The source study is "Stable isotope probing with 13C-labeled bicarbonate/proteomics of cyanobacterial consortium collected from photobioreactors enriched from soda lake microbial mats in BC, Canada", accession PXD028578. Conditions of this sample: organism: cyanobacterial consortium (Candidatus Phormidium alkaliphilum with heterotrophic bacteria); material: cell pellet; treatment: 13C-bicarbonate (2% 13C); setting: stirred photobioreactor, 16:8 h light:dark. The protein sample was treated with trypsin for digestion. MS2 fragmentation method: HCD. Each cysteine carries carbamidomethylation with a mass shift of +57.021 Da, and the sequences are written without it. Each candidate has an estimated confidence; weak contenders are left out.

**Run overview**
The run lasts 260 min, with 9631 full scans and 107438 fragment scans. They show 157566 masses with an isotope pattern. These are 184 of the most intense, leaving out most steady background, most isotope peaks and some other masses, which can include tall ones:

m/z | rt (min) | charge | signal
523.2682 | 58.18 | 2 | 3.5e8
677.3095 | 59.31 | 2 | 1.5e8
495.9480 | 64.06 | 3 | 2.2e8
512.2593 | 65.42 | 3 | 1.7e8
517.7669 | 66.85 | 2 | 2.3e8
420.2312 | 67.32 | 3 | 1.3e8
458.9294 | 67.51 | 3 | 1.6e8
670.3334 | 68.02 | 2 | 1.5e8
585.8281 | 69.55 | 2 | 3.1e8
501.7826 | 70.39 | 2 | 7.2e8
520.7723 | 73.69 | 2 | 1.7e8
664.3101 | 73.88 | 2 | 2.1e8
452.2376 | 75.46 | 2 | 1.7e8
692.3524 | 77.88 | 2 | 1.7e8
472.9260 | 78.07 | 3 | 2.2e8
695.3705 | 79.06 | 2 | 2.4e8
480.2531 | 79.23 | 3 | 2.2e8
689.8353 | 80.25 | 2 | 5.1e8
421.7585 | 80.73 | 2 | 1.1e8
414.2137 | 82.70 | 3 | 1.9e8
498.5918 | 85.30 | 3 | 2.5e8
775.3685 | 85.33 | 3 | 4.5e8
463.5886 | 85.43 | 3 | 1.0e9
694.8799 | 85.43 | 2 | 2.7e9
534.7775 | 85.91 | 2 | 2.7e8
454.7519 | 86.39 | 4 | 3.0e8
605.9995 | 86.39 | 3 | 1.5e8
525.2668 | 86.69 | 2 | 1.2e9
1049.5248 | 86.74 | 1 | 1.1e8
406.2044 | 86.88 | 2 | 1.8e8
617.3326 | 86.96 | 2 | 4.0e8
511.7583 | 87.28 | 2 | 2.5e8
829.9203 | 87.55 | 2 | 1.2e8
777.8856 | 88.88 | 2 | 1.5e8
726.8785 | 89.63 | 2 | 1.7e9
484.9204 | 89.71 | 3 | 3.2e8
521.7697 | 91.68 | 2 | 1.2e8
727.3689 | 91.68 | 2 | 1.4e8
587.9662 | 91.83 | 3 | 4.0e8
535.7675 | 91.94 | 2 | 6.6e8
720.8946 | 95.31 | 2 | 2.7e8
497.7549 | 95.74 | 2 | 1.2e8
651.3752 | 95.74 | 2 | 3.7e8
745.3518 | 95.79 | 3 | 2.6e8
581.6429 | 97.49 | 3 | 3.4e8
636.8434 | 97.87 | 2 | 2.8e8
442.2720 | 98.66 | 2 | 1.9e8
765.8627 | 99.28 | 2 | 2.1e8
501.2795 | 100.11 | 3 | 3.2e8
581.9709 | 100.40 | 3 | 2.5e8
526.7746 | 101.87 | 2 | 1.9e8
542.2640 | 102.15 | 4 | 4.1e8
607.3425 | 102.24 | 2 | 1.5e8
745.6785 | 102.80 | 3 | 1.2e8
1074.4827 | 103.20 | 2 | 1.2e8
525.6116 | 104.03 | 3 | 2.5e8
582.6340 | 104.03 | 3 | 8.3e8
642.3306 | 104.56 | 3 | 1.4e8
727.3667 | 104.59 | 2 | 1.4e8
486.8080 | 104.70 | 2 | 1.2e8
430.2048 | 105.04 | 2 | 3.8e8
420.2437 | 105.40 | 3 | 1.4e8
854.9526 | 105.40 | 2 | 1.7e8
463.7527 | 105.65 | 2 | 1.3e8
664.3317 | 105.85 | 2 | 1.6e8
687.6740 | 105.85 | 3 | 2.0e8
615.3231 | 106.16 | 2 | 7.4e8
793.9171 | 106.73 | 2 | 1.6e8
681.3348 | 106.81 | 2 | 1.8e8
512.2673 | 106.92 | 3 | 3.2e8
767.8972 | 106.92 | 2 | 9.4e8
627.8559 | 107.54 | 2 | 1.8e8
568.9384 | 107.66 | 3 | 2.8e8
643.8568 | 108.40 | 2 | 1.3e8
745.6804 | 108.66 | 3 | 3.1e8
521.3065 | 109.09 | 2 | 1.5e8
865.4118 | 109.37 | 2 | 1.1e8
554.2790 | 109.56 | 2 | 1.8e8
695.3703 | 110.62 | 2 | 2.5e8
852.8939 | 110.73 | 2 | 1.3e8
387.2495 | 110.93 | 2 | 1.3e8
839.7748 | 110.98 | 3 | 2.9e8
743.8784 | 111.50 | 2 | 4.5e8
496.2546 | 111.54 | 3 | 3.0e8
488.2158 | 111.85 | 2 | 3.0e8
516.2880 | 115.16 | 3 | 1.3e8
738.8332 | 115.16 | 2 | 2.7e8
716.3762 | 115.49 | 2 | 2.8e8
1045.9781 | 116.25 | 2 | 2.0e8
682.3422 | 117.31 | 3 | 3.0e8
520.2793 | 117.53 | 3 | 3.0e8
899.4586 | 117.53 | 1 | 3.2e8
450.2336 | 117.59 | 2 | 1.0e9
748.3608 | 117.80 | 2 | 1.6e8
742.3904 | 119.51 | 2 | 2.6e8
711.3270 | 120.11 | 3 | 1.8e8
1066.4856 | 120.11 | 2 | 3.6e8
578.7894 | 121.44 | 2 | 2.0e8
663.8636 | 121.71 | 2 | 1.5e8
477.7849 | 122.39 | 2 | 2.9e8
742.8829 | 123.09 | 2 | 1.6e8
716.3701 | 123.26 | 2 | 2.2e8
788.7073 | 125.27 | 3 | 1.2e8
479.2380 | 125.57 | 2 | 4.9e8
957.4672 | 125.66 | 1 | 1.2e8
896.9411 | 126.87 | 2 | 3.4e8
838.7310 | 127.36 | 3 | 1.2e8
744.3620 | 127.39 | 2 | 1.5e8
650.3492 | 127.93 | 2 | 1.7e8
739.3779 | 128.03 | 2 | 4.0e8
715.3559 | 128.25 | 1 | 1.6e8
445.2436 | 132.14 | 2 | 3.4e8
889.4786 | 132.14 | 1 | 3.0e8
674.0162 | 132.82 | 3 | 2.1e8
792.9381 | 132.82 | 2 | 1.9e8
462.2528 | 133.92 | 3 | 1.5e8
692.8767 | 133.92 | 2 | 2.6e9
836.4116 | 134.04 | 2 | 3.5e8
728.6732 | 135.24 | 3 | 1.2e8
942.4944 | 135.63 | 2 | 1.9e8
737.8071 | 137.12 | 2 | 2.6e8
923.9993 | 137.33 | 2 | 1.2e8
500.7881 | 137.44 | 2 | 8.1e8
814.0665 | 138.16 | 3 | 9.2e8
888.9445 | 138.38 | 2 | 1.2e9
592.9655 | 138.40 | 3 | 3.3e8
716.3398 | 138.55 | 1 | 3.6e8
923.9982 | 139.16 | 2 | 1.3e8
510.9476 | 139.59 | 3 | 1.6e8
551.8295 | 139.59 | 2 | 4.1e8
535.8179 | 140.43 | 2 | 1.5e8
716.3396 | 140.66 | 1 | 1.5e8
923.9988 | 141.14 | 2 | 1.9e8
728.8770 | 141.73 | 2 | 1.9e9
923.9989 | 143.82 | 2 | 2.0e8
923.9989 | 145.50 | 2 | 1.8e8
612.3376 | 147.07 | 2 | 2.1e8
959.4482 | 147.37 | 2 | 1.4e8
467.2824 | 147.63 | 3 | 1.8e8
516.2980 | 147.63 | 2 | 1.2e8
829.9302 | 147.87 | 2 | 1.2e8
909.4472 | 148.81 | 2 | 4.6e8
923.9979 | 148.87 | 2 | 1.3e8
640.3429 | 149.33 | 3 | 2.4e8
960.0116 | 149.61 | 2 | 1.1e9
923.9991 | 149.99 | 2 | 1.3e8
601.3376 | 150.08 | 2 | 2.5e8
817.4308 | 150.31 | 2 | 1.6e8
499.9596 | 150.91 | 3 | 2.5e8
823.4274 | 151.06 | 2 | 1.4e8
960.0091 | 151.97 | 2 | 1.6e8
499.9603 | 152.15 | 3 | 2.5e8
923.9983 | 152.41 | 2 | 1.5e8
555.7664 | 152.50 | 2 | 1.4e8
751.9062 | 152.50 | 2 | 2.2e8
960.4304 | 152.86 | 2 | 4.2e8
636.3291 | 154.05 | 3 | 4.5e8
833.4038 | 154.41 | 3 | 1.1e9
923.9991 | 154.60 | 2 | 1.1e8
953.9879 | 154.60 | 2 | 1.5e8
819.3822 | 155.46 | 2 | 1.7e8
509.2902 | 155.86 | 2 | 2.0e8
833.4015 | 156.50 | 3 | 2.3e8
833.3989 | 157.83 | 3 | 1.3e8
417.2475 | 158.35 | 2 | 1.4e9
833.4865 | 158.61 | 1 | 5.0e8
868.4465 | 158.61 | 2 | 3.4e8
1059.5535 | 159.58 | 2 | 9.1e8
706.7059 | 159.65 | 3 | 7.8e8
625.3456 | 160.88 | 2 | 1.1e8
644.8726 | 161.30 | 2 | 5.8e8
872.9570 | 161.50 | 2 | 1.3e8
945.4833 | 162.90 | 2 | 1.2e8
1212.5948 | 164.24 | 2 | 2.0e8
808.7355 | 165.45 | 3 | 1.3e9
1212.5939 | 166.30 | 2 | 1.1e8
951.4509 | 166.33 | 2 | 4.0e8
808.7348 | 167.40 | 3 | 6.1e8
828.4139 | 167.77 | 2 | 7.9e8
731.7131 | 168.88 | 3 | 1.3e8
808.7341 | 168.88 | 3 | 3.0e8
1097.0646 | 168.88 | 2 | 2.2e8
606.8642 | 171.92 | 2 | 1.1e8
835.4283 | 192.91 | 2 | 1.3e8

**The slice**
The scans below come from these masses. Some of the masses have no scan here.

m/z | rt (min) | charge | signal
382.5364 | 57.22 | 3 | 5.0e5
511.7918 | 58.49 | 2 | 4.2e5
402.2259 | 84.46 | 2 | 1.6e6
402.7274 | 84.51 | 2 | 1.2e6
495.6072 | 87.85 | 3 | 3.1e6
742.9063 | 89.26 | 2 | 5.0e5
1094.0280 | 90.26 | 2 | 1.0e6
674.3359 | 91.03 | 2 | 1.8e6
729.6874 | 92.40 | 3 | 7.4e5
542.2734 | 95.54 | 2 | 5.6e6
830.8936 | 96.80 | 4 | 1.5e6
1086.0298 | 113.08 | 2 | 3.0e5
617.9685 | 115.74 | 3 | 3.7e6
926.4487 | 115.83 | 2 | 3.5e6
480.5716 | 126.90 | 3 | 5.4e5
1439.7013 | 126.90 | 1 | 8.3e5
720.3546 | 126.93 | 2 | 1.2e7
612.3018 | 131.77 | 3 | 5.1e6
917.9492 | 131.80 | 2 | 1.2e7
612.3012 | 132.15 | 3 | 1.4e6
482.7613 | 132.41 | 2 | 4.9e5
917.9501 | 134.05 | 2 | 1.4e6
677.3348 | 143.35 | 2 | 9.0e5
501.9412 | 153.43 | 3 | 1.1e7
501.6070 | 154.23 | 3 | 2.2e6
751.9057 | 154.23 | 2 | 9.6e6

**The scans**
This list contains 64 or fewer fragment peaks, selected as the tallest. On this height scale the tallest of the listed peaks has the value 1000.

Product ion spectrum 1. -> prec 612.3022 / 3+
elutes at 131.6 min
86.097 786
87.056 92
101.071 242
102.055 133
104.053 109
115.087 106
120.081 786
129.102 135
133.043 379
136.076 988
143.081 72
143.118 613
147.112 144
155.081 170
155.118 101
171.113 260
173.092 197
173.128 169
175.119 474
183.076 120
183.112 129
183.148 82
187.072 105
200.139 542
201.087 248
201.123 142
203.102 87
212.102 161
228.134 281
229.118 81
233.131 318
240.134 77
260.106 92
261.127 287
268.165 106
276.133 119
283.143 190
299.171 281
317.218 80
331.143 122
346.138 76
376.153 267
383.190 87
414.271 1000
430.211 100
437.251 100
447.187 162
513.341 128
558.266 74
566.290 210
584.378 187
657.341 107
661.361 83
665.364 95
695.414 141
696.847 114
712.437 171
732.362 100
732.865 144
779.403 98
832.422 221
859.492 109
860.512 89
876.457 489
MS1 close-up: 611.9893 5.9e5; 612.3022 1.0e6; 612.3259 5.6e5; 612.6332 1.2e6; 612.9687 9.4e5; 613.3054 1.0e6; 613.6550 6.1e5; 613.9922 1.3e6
Leading candidate: NIAMQVAACPNVEYVR [0.99]
Ion assignments:
ion	m/z
immonium L/I	86.10
a1	87.06
immonium Q	101.07
immonium E	102.06
immonium M	104.05
immonium C(cam)	133.04
immonium Y	136.08
y1	175.12
a2	200.14
b2	228.13
b3	299.17
int. AMQ	331.14
b4	430.21
y3	437.25
b5	558.27
y4	566.29
b6	657.34
y5	665.36
y6	779.40
y7	876.46

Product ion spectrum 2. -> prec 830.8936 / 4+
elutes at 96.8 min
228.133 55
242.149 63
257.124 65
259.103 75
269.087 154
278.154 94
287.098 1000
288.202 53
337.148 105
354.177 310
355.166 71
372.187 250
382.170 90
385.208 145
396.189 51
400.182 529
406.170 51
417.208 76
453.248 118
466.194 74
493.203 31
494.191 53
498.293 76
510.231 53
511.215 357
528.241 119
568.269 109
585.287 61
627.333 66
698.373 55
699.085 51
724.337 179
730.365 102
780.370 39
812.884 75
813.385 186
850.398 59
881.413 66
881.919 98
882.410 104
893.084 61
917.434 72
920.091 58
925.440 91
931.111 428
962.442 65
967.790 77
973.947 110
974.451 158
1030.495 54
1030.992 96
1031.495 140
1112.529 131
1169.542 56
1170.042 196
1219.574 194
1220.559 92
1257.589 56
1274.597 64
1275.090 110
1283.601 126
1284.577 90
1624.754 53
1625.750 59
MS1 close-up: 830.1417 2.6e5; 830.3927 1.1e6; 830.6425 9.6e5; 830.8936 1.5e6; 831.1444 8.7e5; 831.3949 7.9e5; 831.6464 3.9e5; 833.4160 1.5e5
Leading candidate: DGNLQPQQVDYINAHGTSTAAN[+0.9840]DRTETAAMK at M+2 [0.50] or DGNLQPQQVDYIN[+0.9840]AHGTSTAANDRTETAAMK at M+2 [0.35]
Ion assignments (best match):
ion	m/z
int. NL	228.13
int. LQ	242.15
int. QQ	257.12
a3	259.10
b3-H2O	269.09
y2	278.15
b3	287.10
int. QPQ	354.18
a4	372.19
b4-H2O	382.17
b4	400.18
int. NLQP	453.25
b5-H2O	510.23
b5-NH3	511.22
b5	528.24
y22^3	780.37
y16^2	813.39
b8	881.41
y17^2	881.92
b8+i	882.41
y18^2	917.43
y26^3	931.11
y19^2	974.45
y20^2	1030.99
y20^2+i	1031.50
y21^2	1112.53
y22^2	1170.04
y23^2	1219.57
y24-H2O^2	1274.60
y24-NH3^2	1275.09
y24^2	1283.60
b24^2	1284.58
y16	1625.75

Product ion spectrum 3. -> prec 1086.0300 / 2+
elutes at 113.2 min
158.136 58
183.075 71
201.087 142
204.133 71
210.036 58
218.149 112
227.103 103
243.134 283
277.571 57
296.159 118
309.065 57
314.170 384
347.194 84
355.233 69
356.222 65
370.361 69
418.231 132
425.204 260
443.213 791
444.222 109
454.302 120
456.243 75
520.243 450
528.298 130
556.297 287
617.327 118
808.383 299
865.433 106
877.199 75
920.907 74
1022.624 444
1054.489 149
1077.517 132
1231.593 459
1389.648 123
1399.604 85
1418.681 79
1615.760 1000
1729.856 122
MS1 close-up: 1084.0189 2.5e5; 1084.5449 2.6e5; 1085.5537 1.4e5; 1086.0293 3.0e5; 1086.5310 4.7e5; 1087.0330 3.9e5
Leading candidate: EAIELPEGTPEKMD[+14.0157]AQAEAK [0.55] or EAIELPEGTPE[+14.0157]KMDAQAEAK [0.25] or EAIELPEGTPEK[+14.0157]MDAQAEAK [0.10]
Localization is not certain.
Ion assignments (best match):
ion	m/z
b2-H2O	183.08
b2	201.09
y2	218.15
int. PE	227.10
int. IE	243.13
b3-H2O	296.16
b3	314.17
y3	347.19
y4	418.23
b4-H2O	425.20
b4	443.21
int. TPEK	456.24
a5	528.30
b5	556.30
y6	617.33
y15^2	808.38
parent-NH3^2	1077.52
y11	1231.59
y15	1615.76

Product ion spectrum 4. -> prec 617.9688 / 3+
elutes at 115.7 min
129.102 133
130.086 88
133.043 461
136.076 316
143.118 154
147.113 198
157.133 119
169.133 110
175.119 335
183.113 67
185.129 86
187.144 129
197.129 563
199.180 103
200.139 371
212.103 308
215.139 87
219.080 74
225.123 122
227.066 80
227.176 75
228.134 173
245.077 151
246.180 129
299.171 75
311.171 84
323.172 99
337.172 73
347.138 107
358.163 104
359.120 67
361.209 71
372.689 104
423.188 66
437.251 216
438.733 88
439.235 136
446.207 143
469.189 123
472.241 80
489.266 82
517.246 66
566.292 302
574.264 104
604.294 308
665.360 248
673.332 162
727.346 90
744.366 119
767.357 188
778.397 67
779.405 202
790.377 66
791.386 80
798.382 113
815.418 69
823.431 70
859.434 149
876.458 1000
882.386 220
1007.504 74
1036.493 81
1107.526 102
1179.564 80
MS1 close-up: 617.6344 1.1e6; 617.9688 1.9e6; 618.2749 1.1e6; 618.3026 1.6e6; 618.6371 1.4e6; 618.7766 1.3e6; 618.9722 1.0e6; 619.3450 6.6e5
Leading candidate: NIAM[+15.9949]QVAACPNVEYVR at M+1 [0.99]
Ion assignments:
ion	m/z
immonium C(cam)	133.04
immonium Y	136.08
int. IA-CO	157.13
y1	175.12
int. IA	185.13
a2	200.14
int. PN	212.10
int. AM[+15.9949]	219.08
b2	228.13
b3	299.17
int. PNV	311.17
int. AM[+15.9949]Q	347.14
y3	437.25
y7^2	438.73
y7^2+i	439.24
b4	446.21
y4	566.29
b5	574.26
y5	665.36
b6	673.33
b7-NH3	727.35
b7	744.37
y6	779.41
b8-NH3	798.38
y7-NH3	859.43
y7	876.46
y8	1036.49
y9	1107.53

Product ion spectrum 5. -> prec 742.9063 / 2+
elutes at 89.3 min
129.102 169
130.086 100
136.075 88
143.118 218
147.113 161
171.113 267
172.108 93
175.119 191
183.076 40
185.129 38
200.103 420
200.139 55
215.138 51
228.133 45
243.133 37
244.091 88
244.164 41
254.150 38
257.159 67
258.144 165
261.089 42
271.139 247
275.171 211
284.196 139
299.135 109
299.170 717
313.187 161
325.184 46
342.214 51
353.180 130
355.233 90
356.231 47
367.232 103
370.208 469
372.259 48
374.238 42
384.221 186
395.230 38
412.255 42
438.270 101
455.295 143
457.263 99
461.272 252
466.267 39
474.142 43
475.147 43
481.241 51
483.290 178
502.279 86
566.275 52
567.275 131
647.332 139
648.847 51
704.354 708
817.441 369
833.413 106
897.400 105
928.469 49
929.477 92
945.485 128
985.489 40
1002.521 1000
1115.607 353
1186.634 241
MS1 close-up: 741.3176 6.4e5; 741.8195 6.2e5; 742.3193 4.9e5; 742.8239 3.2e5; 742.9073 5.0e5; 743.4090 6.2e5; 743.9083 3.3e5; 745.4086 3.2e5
Leading candidate: VAQALGQIGGESVQK [0.99]
Ion assignments:
ion	m/z
y1-H2O	129.10
y1-NH3	130.09
a2	143.12
y1	147.11
b2	171.11
int. AQ-CO	172.11
int. AL	185.13
int. AQ	200.10
int. VQ-CO	200.14
int. VQ	228.13
int. GGE	244.09
y2-H2O	257.16
y2-NH3	258.14
int. AQA	271.14
y2	275.17
b3	299.17
int. QAL	313.19
a4	342.21
b4-NH3	353.18
y3-H2O	356.23
b4	370.21
y3	374.24
int. AQAL	384.22
int. LGQI	412.26
a5	455.30
y4	461.27
b5-NH3	466.27
b5	483.29
y6	647.33
y13-H2O^2	648.85
y7	704.35
y8	817.44
y9-NH3	928.47
y10-NH3	985.49
y10	1002.52
y11	1115.61
y12	1186.63

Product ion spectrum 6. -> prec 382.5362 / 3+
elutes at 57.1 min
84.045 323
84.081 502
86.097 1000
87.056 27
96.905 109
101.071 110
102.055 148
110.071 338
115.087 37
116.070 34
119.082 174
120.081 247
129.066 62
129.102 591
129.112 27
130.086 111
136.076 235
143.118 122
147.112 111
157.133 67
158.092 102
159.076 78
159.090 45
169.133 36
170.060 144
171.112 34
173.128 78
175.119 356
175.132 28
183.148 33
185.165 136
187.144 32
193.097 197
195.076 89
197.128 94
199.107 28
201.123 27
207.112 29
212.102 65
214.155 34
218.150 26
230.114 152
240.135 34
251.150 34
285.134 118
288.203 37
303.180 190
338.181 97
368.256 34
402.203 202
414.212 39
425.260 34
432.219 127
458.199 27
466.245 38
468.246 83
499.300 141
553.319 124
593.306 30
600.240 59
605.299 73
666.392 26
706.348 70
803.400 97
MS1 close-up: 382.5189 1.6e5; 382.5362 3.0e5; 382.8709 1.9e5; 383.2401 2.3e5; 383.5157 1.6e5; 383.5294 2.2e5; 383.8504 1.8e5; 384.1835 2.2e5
Leading candidate: TQIPTHFSSK [0.99]
Ion assignments:
ion	m/z
immonium Q-NH3	84.05
immonium K-NH3	84.08
immonium L/I	86.10
immonium Q	101.07
immonium H	110.07
immonium F	120.08
y1-H2O	129.10
y1-NH3	130.09
y1	147.11
b2-H2O	212.10
b2	230.11
y7^2	402.20
y4	468.25
y5	605.30
y6	706.35
y7	803.40

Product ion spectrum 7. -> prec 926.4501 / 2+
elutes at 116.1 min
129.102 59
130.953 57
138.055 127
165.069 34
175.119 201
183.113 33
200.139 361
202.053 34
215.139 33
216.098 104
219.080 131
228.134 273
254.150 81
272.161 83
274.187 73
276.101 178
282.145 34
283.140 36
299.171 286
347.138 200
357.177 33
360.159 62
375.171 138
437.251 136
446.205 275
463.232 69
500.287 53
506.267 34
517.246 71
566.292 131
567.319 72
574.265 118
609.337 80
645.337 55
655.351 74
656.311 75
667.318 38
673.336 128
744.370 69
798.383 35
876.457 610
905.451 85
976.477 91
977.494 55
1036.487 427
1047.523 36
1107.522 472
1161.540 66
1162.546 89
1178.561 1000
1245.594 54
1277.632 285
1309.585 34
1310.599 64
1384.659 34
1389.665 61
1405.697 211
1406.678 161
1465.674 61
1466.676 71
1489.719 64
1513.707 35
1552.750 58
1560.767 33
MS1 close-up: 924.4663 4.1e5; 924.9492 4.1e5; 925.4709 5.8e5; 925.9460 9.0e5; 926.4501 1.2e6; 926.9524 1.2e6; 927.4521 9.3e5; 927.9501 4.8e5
Leading candidate: NIAM[+15.9949]QVAACPNVEYVR at M+1 [0.99]
Ion assignments:
ion	m/z
y1	175.12
a2	200.14
int. AM[+15.9949]	219.08
b2	228.13
y2	274.19
int. M[+15.9949]Q	276.10
b3-NH3	282.15
b3	299.17
int. AM[+15.9949]Q	347.14
int. M[+15.9949]QV	375.17
y3	437.25
b4	446.21
y4	566.29
b5	574.27
b6-CH4SO	609.34
a6	645.34
b6-NH3	656.31
b6	673.34
b7	744.37
b8-NH3	798.38
y7	876.46
y8	1036.49
y9	1107.52
y10-NH3	1161.54
y10-NH3+i	1162.55
y10	1178.56
y11	1277.63
y12	1405.70
b14-CH4SO	1513.71

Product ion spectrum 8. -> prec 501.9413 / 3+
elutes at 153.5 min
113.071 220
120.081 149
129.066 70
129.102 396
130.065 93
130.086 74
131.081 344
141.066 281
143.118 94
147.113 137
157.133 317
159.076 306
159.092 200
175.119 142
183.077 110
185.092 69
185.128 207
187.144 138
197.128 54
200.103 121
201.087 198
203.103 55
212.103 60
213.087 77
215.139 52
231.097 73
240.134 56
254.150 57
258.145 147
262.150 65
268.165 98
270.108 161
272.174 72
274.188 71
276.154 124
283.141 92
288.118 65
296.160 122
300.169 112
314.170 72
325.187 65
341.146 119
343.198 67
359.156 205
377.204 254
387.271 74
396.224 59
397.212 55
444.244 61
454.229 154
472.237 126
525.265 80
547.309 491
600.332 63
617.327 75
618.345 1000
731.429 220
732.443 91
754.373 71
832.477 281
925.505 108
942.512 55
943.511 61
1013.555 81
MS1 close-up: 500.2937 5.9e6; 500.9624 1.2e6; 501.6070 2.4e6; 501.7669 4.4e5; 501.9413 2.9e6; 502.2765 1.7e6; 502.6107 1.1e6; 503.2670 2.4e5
Leading candidate: GTEAIAQTLAGLTEK at M+1 [0.99]
Ion assignments:
ion	m/z
int. AG	129.07
y1-H2O	129.10
y1-NH3	130.09
a2	131.08
b2-H2O	141.07
y1	147.11
int. AI-CO	157.13
b2	159.08
int. EA-H2O	183.08
int. AI	185.13
int. TL-CO	187.14
int. TL-H2O	197.13
int. AQ	200.10
int. EA	201.09
int. TE-CO	203.10
int. TE-H2O	213.09
int. TL	215.14
int. TE	231.10
y2-H2O	258.15
b3-H2O	270.11
y2	276.15
b3	288.12
int. EAI-H2O	296.16
int. EAI	314.17
int. QTL-H2O	325.19
b4-H2O	341.15
int. QTL	343.20
b4	359.16
y3	377.20
a5	444.24
b5-H2O	454.23
b5	472.24
b6-H2O	525.27
y5	547.31
y6-H2O	600.33
y6	618.35
y7	731.43
b8-H2O	754.37
y8	832.48
y9-NH3	943.51
y10-H2O	1013.56

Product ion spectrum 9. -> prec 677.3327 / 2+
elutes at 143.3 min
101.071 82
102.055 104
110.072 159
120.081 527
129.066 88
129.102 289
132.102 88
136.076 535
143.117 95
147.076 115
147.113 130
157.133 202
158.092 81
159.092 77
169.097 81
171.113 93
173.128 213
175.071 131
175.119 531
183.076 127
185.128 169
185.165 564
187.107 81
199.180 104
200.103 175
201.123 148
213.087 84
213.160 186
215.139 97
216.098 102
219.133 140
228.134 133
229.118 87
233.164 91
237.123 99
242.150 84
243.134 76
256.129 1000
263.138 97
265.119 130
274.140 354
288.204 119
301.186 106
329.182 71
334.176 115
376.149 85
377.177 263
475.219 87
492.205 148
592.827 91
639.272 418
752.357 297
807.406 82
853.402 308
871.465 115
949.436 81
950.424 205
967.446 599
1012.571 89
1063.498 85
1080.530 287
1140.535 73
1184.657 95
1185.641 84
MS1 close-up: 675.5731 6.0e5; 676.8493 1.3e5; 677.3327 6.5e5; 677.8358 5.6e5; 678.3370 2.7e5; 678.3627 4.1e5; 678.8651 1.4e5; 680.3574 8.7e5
Leading candidate: SSVINTLFDSDR [0.99]
Ion assignments:
ion	m/z
immonium F	120.08
a2	147.08
y1-NH3	158.09
int. SV-H2O	169.10
b2	175.07
y1	175.12
int. VI-CO	185.17
int. SV	187.11
int. VI	213.16
int. TL	215.14
int. NT	216.10
int. IN	228.13
b3-H2O	256.13
b3	274.14
int. INT	329.18
y3	377.18
y8-H2O^2	475.22
y4	492.21
y5	639.27
y6	752.36
y7	853.40
y8-H2O	949.44
y8-NH3	950.42
y8	967.45
y9-NH3	1063.50
y9	1080.53

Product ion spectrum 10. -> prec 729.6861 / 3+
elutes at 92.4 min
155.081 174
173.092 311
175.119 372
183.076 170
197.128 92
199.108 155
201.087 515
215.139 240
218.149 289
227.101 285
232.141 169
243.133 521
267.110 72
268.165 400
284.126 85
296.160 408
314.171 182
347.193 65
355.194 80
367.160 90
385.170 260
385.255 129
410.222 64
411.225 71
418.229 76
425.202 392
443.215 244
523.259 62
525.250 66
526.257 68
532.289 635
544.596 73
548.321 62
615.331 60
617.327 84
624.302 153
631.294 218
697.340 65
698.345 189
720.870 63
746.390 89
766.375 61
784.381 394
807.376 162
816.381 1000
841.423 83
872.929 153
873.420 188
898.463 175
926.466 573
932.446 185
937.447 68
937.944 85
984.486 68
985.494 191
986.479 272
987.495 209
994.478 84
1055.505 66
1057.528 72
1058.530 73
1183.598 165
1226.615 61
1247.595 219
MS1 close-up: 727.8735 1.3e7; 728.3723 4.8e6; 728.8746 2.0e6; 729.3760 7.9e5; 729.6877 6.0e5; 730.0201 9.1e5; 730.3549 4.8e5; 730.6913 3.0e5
Leading candidate: EAIELPEGTPEKM[+15.9949]D[+14.0157]AQAEAK [0.25] or EAIELPEGTPE[+14.0157]KM[+15.9949]DAQAEAK [0.10]
Localization is not certain.
Ion assignments (best match):
ion	m/z
a2	173.09
b2-H2O	183.08
b2	201.09
y2	218.15
int. PEG	284.13
b3-H2O	296.16
b3	314.17
y3	347.19
int. PEGT	385.17
y4	418.23
b4-H2O	425.20
b4	443.22
y6	617.33
y11^2	624.30
y15-CH4SO^2	784.38
y15-H2O^2	807.38
y15^2	816.38
y16^2	872.93
y17^2	937.45
y17^2+i	937.94
y11-CH4SO	1183.60
y11	1247.60

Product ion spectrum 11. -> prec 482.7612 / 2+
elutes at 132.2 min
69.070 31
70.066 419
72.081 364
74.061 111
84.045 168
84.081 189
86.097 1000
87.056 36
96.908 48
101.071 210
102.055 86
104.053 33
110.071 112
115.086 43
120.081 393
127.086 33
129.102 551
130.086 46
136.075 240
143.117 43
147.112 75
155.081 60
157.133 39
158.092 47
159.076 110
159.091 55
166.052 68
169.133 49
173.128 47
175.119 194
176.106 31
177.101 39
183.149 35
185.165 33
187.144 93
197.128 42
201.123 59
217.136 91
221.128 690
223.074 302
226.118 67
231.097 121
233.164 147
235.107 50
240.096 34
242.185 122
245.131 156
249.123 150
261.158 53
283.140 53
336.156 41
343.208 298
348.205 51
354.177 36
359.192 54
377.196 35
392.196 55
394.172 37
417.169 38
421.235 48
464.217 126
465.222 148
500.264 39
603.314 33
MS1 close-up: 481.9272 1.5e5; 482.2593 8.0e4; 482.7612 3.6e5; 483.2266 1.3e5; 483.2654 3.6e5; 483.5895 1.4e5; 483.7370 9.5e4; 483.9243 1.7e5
Leading candidate: unknown

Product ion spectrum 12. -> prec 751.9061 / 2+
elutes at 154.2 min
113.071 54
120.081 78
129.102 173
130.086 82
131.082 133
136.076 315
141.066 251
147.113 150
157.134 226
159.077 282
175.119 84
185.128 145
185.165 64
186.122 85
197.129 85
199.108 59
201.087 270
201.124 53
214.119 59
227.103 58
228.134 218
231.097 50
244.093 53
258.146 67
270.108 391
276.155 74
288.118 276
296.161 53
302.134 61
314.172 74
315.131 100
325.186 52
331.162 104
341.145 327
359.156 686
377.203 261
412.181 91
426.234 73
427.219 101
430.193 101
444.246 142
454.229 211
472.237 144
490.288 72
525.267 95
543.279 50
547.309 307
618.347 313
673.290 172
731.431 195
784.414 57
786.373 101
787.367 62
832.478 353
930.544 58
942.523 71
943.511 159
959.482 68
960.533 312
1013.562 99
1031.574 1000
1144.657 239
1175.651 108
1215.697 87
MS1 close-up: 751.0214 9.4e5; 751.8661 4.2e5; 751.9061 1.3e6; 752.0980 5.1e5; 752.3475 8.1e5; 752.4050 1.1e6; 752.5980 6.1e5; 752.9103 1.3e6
Leading candidate: GTEAIAQTLAGLTEK [0.99]
Ion assignments:
ion	m/z
y1-H2O	129.10
y1-NH3	130.09
a2	131.08
b2-H2O	141.07
y1	147.11
int. AI-CO	157.13
b2	159.08
int. AI	185.13
int. EA	201.09
int. TE	231.10
y2-H2O	258.15
b3-H2O	270.11
y2	276.16
b3	288.12
int. EAI-H2O	296.16
int. TEA	302.13
int. EAI	314.17
a4	331.16
b4-H2O	341.15
b4	359.16
y3	377.20
a5	444.25
b5-H2O	454.23
b5	472.24
y4	490.29
b6-H2O	525.27
b6	543.28
y5	547.31
y6	618.35
y7	731.43
y8	832.48
y9-H2O	942.52
y9-NH3	943.51
y9	960.53
y10-H2O	1013.56
y10	1031.57
y11	1144.66
y12	1215.70

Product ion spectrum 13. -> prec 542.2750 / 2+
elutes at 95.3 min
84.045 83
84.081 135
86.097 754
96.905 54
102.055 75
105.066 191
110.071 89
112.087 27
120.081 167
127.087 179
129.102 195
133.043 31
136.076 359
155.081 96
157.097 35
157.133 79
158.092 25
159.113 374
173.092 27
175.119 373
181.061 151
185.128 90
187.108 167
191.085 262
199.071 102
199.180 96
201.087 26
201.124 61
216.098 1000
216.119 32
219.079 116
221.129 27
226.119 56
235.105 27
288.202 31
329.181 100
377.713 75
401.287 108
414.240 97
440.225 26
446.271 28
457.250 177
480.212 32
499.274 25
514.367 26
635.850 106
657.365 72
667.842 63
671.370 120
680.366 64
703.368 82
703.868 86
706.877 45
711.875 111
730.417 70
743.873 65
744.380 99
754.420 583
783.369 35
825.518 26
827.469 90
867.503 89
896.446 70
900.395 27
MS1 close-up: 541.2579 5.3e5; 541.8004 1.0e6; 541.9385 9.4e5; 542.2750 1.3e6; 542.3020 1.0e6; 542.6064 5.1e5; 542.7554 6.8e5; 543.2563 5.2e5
Leading candidate: SVSESFASLR at M+1 [0.25]
Ion assignments:
ion	m/z
immonium E-H2O	84.05
immonium L/I	86.10
immonium E	102.06
immonium R-NH3	112.09
immonium F	120.08
y1-NH3	158.09
a2	159.11
y1	175.12
b2	187.11
y2	288.20
y4	446.27
y6	680.37
y8	896.45

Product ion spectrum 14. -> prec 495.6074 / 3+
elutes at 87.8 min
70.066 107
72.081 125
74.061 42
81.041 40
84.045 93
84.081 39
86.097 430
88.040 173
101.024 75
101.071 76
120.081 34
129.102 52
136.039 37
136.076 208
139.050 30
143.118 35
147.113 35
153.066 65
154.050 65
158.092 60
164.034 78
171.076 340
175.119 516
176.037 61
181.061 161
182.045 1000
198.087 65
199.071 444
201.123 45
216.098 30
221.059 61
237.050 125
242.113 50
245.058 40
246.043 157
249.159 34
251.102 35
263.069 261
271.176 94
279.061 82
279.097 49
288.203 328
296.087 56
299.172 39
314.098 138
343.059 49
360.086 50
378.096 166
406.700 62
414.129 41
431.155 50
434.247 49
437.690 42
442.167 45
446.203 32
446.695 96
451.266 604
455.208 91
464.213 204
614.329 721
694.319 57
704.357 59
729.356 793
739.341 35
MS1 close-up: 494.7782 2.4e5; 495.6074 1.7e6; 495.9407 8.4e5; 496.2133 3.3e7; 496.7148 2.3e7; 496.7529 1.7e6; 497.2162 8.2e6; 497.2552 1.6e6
Same neutral mass as scan 5, at another charge. The peaks in common include that scan's b3, y1 and y7.
Leading candidate: VAQALGQIGGESVQK [0.60]
Ion assignments:
ion	m/z
immonium V	72.08
y1^2	74.06
immonium E-H2O	84.05
immonium K-NH3	84.08
immonium L/I	86.10
immonium Q	101.07
y1-H2O	129.10
a2	143.12
y1	147.11
a3	271.18
b3	299.17
y7	704.36
Another precursor seems to contribute: DM[+15.9949]DYYLR (2+), giving y1 175.12, b2 263.07, y2 288.20, b3 378.10, y3 451.27, y4 614.33, y5 729.36

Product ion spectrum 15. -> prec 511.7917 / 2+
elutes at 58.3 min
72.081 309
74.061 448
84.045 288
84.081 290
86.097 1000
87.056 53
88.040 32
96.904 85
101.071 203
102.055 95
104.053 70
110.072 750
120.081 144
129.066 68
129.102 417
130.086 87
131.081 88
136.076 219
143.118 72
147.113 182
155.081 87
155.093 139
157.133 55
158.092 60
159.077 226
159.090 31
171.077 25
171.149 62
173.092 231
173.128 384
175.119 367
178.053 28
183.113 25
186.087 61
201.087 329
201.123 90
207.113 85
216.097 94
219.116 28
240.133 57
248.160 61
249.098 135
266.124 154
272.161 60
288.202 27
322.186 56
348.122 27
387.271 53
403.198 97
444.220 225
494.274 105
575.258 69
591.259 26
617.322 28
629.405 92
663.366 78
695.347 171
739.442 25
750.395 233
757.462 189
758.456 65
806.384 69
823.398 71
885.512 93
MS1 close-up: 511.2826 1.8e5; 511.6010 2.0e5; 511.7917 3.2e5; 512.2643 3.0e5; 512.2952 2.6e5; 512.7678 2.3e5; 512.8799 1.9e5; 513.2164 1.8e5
Leading candidate: HQQLEVLR [0.99]
Ion assignments:
ion	m/z
immonium V	72.08
immonium E-H2O	84.05
immonium L/I	86.10
immonium Q	101.07
immonium E	102.06
immonium H	110.07
y1-NH3	158.09
y1	175.12
b2-NH3	249.10
b2	266.12
y2	288.20
y3	387.27
y5	629.41
y6-H2O	739.44
y6	757.46
y7	885.51

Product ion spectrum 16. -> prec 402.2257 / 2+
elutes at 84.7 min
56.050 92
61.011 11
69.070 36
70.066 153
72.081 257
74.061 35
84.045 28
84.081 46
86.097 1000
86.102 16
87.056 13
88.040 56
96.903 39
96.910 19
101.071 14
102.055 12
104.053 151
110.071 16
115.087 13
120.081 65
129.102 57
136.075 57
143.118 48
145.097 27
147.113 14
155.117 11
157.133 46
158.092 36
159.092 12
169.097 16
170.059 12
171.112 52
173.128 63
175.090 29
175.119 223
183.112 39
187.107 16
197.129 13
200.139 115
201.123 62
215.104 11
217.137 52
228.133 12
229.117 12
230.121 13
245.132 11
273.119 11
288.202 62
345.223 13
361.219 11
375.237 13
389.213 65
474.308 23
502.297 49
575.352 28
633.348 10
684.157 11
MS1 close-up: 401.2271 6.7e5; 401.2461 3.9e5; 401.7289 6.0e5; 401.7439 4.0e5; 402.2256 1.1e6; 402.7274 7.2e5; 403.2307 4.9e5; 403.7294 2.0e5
Leading candidate: IGMIVDR [0.45]
Ion assignments:
ion	m/z
immonium V	72.08
immonium L/I	86.10
immonium D	88.04
immonium M	104.05
a2	143.12
y1-NH3	158.09
b2	171.11
y1	175.12
int. VD-CO	187.11
int. VD	215.10
int. MI-CO	217.14
int. MI	245.13
y2-NH3	273.12
y3	389.21
y4	502.30

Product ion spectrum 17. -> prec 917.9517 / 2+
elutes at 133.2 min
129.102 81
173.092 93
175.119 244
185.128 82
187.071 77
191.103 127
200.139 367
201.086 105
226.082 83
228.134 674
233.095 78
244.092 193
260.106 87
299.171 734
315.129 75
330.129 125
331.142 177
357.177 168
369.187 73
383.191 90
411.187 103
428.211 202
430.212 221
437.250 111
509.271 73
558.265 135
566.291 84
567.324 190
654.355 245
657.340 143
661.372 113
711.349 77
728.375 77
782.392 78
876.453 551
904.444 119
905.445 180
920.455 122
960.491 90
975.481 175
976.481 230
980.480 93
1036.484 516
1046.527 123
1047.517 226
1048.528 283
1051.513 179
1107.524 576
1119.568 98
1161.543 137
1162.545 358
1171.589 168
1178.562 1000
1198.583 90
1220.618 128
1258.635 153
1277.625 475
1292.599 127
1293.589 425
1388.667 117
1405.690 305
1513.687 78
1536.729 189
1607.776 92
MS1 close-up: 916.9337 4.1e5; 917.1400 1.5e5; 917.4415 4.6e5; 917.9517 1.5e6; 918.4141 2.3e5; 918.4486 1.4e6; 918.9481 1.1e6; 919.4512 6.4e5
Same neutral mass as scan 1, at another charge, but 2 min later. Shared peaks include that scan's b3, b4, b5, b6, y1, y3, y4 and y7.
Leading candidate: NIAMQVAACPNVEYVR [0.99]
Ion assignments:
ion	m/z
y1	175.12
int. IA	185.13
a2	200.14
b2	228.13
int. MQ	260.11
b3	299.17
int. AMQ	331.14
b4	430.21
y3	437.25
b5	558.27
y4	566.29
b6	657.34
b7-NH3	711.35
b7	728.38
b8-NH3	782.39
y7	876.45
y8	1036.48
y9	1107.52
y10-NH3	1161.54
y10	1178.56
y11	1277.63
y12-NH3	1388.67
y12	1405.69
y13	1536.73
y14	1607.78

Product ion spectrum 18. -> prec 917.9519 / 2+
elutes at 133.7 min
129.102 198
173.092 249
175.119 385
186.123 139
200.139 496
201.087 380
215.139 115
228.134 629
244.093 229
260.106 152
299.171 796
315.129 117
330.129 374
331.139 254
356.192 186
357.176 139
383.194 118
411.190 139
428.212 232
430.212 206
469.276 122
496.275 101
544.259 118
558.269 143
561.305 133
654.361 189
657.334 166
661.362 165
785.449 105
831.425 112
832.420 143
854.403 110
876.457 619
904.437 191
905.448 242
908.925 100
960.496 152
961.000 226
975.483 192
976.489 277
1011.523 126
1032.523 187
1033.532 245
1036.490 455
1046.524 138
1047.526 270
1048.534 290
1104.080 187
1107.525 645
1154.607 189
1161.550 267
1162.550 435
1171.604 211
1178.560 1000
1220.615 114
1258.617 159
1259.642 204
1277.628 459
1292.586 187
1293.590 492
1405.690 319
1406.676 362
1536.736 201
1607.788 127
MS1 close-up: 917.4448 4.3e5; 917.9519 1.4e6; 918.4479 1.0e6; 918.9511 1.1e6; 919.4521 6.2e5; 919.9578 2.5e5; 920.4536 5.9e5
Same precursor as scan 17. Recurring here: scan 17's y1, y7, y8, y9, y10, y11, y12 and y13.
Leading candidate: NIAMQVAACPNVEYVR [0.99]
Ion assignments:
ion	m/z
y1	175.12
a2	200.14
b2	228.13
int. MQ	260.11
b3	299.17
b4	430.21
b5	558.27
b6	657.33
y7	876.46
y8	1036.49
y9	1107.53
y10	1178.56
y11	1277.63
y12	1405.69
y13	1536.74

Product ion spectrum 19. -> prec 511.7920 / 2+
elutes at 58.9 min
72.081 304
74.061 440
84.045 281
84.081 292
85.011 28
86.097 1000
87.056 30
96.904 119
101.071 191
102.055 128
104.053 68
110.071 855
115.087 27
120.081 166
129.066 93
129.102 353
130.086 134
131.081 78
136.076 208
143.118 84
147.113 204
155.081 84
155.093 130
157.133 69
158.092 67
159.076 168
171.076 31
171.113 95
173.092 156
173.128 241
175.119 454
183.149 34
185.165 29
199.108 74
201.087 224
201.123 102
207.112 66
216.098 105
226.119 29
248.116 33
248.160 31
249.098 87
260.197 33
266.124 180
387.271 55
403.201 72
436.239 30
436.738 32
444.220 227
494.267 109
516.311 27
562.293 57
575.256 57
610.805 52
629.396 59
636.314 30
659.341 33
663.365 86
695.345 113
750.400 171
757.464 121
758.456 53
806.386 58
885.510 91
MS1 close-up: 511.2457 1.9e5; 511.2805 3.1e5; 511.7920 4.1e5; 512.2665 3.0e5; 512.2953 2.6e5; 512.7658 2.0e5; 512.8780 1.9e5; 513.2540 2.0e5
Same precursor as scan 15. The peaks in common include scan 15's b2, y1, y3, y5, y6 and y7.
Leading candidate: HQQLEVLR [0.99]
Ion assignments:
ion	m/z
immonium V	72.08
immonium E-H2O	84.05
immonium L/I	86.10
immonium Q	101.07
immonium E	102.06
immonium H	110.07
y1-NH3	158.09
y1	175.12
b2-H2O	248.12
b2-NH3	249.10
b2	266.12
y3	387.27
y4	516.31
y5	629.40
b5	636.31
y6	757.46
y7	885.51

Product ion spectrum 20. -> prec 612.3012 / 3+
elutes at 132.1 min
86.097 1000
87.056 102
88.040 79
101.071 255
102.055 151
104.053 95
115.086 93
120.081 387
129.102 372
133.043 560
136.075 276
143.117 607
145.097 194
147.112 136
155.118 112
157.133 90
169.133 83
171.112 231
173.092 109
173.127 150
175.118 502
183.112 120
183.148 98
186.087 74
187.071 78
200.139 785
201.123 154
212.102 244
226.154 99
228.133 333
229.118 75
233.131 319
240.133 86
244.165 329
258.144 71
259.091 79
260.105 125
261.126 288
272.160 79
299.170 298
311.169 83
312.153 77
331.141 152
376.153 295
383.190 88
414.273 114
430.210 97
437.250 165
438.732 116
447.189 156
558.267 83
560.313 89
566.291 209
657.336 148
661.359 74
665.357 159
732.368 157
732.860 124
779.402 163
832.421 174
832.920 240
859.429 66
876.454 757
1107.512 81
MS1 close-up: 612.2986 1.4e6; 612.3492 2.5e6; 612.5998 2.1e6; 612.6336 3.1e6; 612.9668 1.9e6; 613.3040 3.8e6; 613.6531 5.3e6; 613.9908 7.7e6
The same precursor as scan 1. Recurring here: that scan's b5, b6, y1, y3, y4, y5, y6 and y7.
Leading candidate: NIAMQVAACPNVEYVR [0.99]
Ion assignments:
ion	m/z
immonium L/I	86.10
a1	87.06
immonium Q	101.07
immonium E	102.06
immonium M	104.05
immonium C(cam)	133.04
immonium Y	136.08
int. VA-CO	143.12
int. VA	171.11
y1	175.12
a2	200.14
int. VE-CO	201.12
int. PN	212.10
b2	228.13
int. VE	229.12
int. MQ	260.11
b3	299.17
int. PNV	311.17
int. AMQ	331.14
b4	430.21
y3	437.25
y7^2	438.73
b5	558.27
y4	566.29
b6	657.34
y5	665.36
y6	779.40
y7-NH3	859.43
y7	876.45
y9	1107.51

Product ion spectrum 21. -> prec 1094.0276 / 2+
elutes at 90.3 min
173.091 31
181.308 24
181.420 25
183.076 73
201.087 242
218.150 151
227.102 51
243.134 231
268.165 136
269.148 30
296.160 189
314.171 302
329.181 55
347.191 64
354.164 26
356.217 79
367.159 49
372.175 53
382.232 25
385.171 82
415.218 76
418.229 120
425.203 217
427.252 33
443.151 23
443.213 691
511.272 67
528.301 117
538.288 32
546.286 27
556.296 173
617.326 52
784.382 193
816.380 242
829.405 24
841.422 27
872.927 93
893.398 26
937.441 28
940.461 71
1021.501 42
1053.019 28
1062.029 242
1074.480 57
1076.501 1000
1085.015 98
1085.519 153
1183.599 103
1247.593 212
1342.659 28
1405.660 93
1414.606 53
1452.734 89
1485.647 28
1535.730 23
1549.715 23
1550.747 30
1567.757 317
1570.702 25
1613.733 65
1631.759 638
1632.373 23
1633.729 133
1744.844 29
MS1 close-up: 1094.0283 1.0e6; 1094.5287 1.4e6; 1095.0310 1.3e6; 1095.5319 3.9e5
Leading candidate: unknown

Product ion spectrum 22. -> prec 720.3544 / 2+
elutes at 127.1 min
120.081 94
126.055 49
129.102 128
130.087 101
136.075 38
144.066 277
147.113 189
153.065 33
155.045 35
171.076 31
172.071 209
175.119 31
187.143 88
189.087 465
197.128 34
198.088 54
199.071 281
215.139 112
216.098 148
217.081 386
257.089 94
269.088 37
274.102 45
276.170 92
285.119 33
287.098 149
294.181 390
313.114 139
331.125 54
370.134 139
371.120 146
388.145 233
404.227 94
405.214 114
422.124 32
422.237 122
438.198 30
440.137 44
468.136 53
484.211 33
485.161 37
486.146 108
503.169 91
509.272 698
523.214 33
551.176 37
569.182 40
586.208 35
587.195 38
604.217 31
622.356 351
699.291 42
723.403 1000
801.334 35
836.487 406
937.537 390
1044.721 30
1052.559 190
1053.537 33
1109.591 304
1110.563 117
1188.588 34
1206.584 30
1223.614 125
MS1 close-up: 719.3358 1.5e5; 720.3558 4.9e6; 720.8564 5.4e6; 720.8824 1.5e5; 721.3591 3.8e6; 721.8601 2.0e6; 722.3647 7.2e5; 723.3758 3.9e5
Leading candidate: DTNGDTITLSQFK [0.99]
Ion assignments:
ion	m/z
immonium F	120.08
y1-H2O	129.10
y1-NH3	130.09
y1	147.11
int. NG	172.07
int. TI-CO	187.14
a2	189.09
int. TI-H2O	197.13
int. TN-H2O	198.09
b2-H2O	199.07
int. TI	215.14
int. TN	216.10
b2	217.08
int. GDT	274.10
y2-H2O	276.17
int. NGD	287.10
y2	294.18
b3-H2O	313.11
b3	331.13
b4-H2O	370.13
b4-NH3	371.12
b4	388.15
y3-H2O	404.23
y3-NH3	405.21
y3	422.24
b5-H2O	485.16
b5-NH3	486.15
b5	503.17
y4	509.27
b6-H2O	586.21
b6-NH3	587.20
b6	604.22
y5	622.36
b7-H2O	699.29
y6	723.40
b8-NH3	801.33
y7	836.49
y8	937.54
y9	1052.56
y10	1109.59
y11-NH3	1206.58
y11	1223.61

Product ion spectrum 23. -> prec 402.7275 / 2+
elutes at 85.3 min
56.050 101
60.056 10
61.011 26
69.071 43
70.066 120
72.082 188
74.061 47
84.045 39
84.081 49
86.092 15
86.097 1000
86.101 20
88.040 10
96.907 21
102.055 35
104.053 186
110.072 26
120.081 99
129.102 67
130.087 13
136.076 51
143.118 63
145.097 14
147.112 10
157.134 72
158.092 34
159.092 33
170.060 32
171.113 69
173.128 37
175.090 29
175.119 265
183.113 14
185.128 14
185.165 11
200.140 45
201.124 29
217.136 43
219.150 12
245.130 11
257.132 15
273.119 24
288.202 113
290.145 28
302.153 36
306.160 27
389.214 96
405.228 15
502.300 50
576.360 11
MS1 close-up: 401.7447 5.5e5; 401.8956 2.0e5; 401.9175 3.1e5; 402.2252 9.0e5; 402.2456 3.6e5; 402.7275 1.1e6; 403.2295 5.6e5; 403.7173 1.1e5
Leading candidate: IGMIVDR at M+1 [0.95]
Ion assignments:
ion	m/z
immonium V	72.08
immonium L/I	86.10
immonium D	88.04
immonium M	104.05
a2	143.12
y1-NH3	158.09
b2	171.11
y1	175.12
int. MI-CO	217.14
int. MI	245.13
y2-NH3	273.12
y2	290.15
b3	302.15
y3	389.21
y4	502.30

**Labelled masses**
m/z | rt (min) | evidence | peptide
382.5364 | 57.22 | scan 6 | TQIPTHFSSK
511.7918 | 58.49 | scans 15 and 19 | HQQLEVLR
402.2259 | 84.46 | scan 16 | IGMIVDR (only a guess)
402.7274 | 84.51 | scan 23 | IGMIVDR at M+1
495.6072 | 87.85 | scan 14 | VAQALGQIGGESVQK (uncertain)
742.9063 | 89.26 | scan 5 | VAQALGQIGGESVQK
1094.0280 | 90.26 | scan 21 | unknown
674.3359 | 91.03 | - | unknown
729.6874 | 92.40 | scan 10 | EAIELPEGTPEKM[+15.9949]D[+14.0157]AQAEAK (only a guess)
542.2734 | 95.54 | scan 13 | SVSESFASLR at M+1 (only a guess)
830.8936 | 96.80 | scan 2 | DGNLQPQQVDYINAHGTSTAAN[+0.9840]DRTETAAMK at M+2 (uncertain)
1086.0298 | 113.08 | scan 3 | EAIELPEGTPEKMD[+14.0157]AQAEAK (site uncertain)
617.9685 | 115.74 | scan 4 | NIAM[+15.9949]QVAACPNVEYVR at M+1
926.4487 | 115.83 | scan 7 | NIAM[+15.9949]QVAACPNVEYVR at M+1
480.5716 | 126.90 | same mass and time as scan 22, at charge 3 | DTNGDTITLSQFK
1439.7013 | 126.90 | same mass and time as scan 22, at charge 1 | DTNGDTITLSQFK
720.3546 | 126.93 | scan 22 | DTNGDTITLSQFK
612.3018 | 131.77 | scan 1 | NIAMQVAACPNVEYVR
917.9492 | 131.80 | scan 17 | NIAMQVAACPNVEYVR
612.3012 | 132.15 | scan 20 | NIAMQVAACPNVEYVR
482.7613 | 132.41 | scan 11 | unknown
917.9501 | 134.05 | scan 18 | NIAMQVAACPNVEYVR
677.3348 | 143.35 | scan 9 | SSVINTLFDSDR
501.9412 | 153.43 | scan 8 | GTEAIAQTLAGLTEK at M+1
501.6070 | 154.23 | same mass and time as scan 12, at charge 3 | GTEAIAQTLAGLTEK
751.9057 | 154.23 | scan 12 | GTEAIAQTLAGLTEK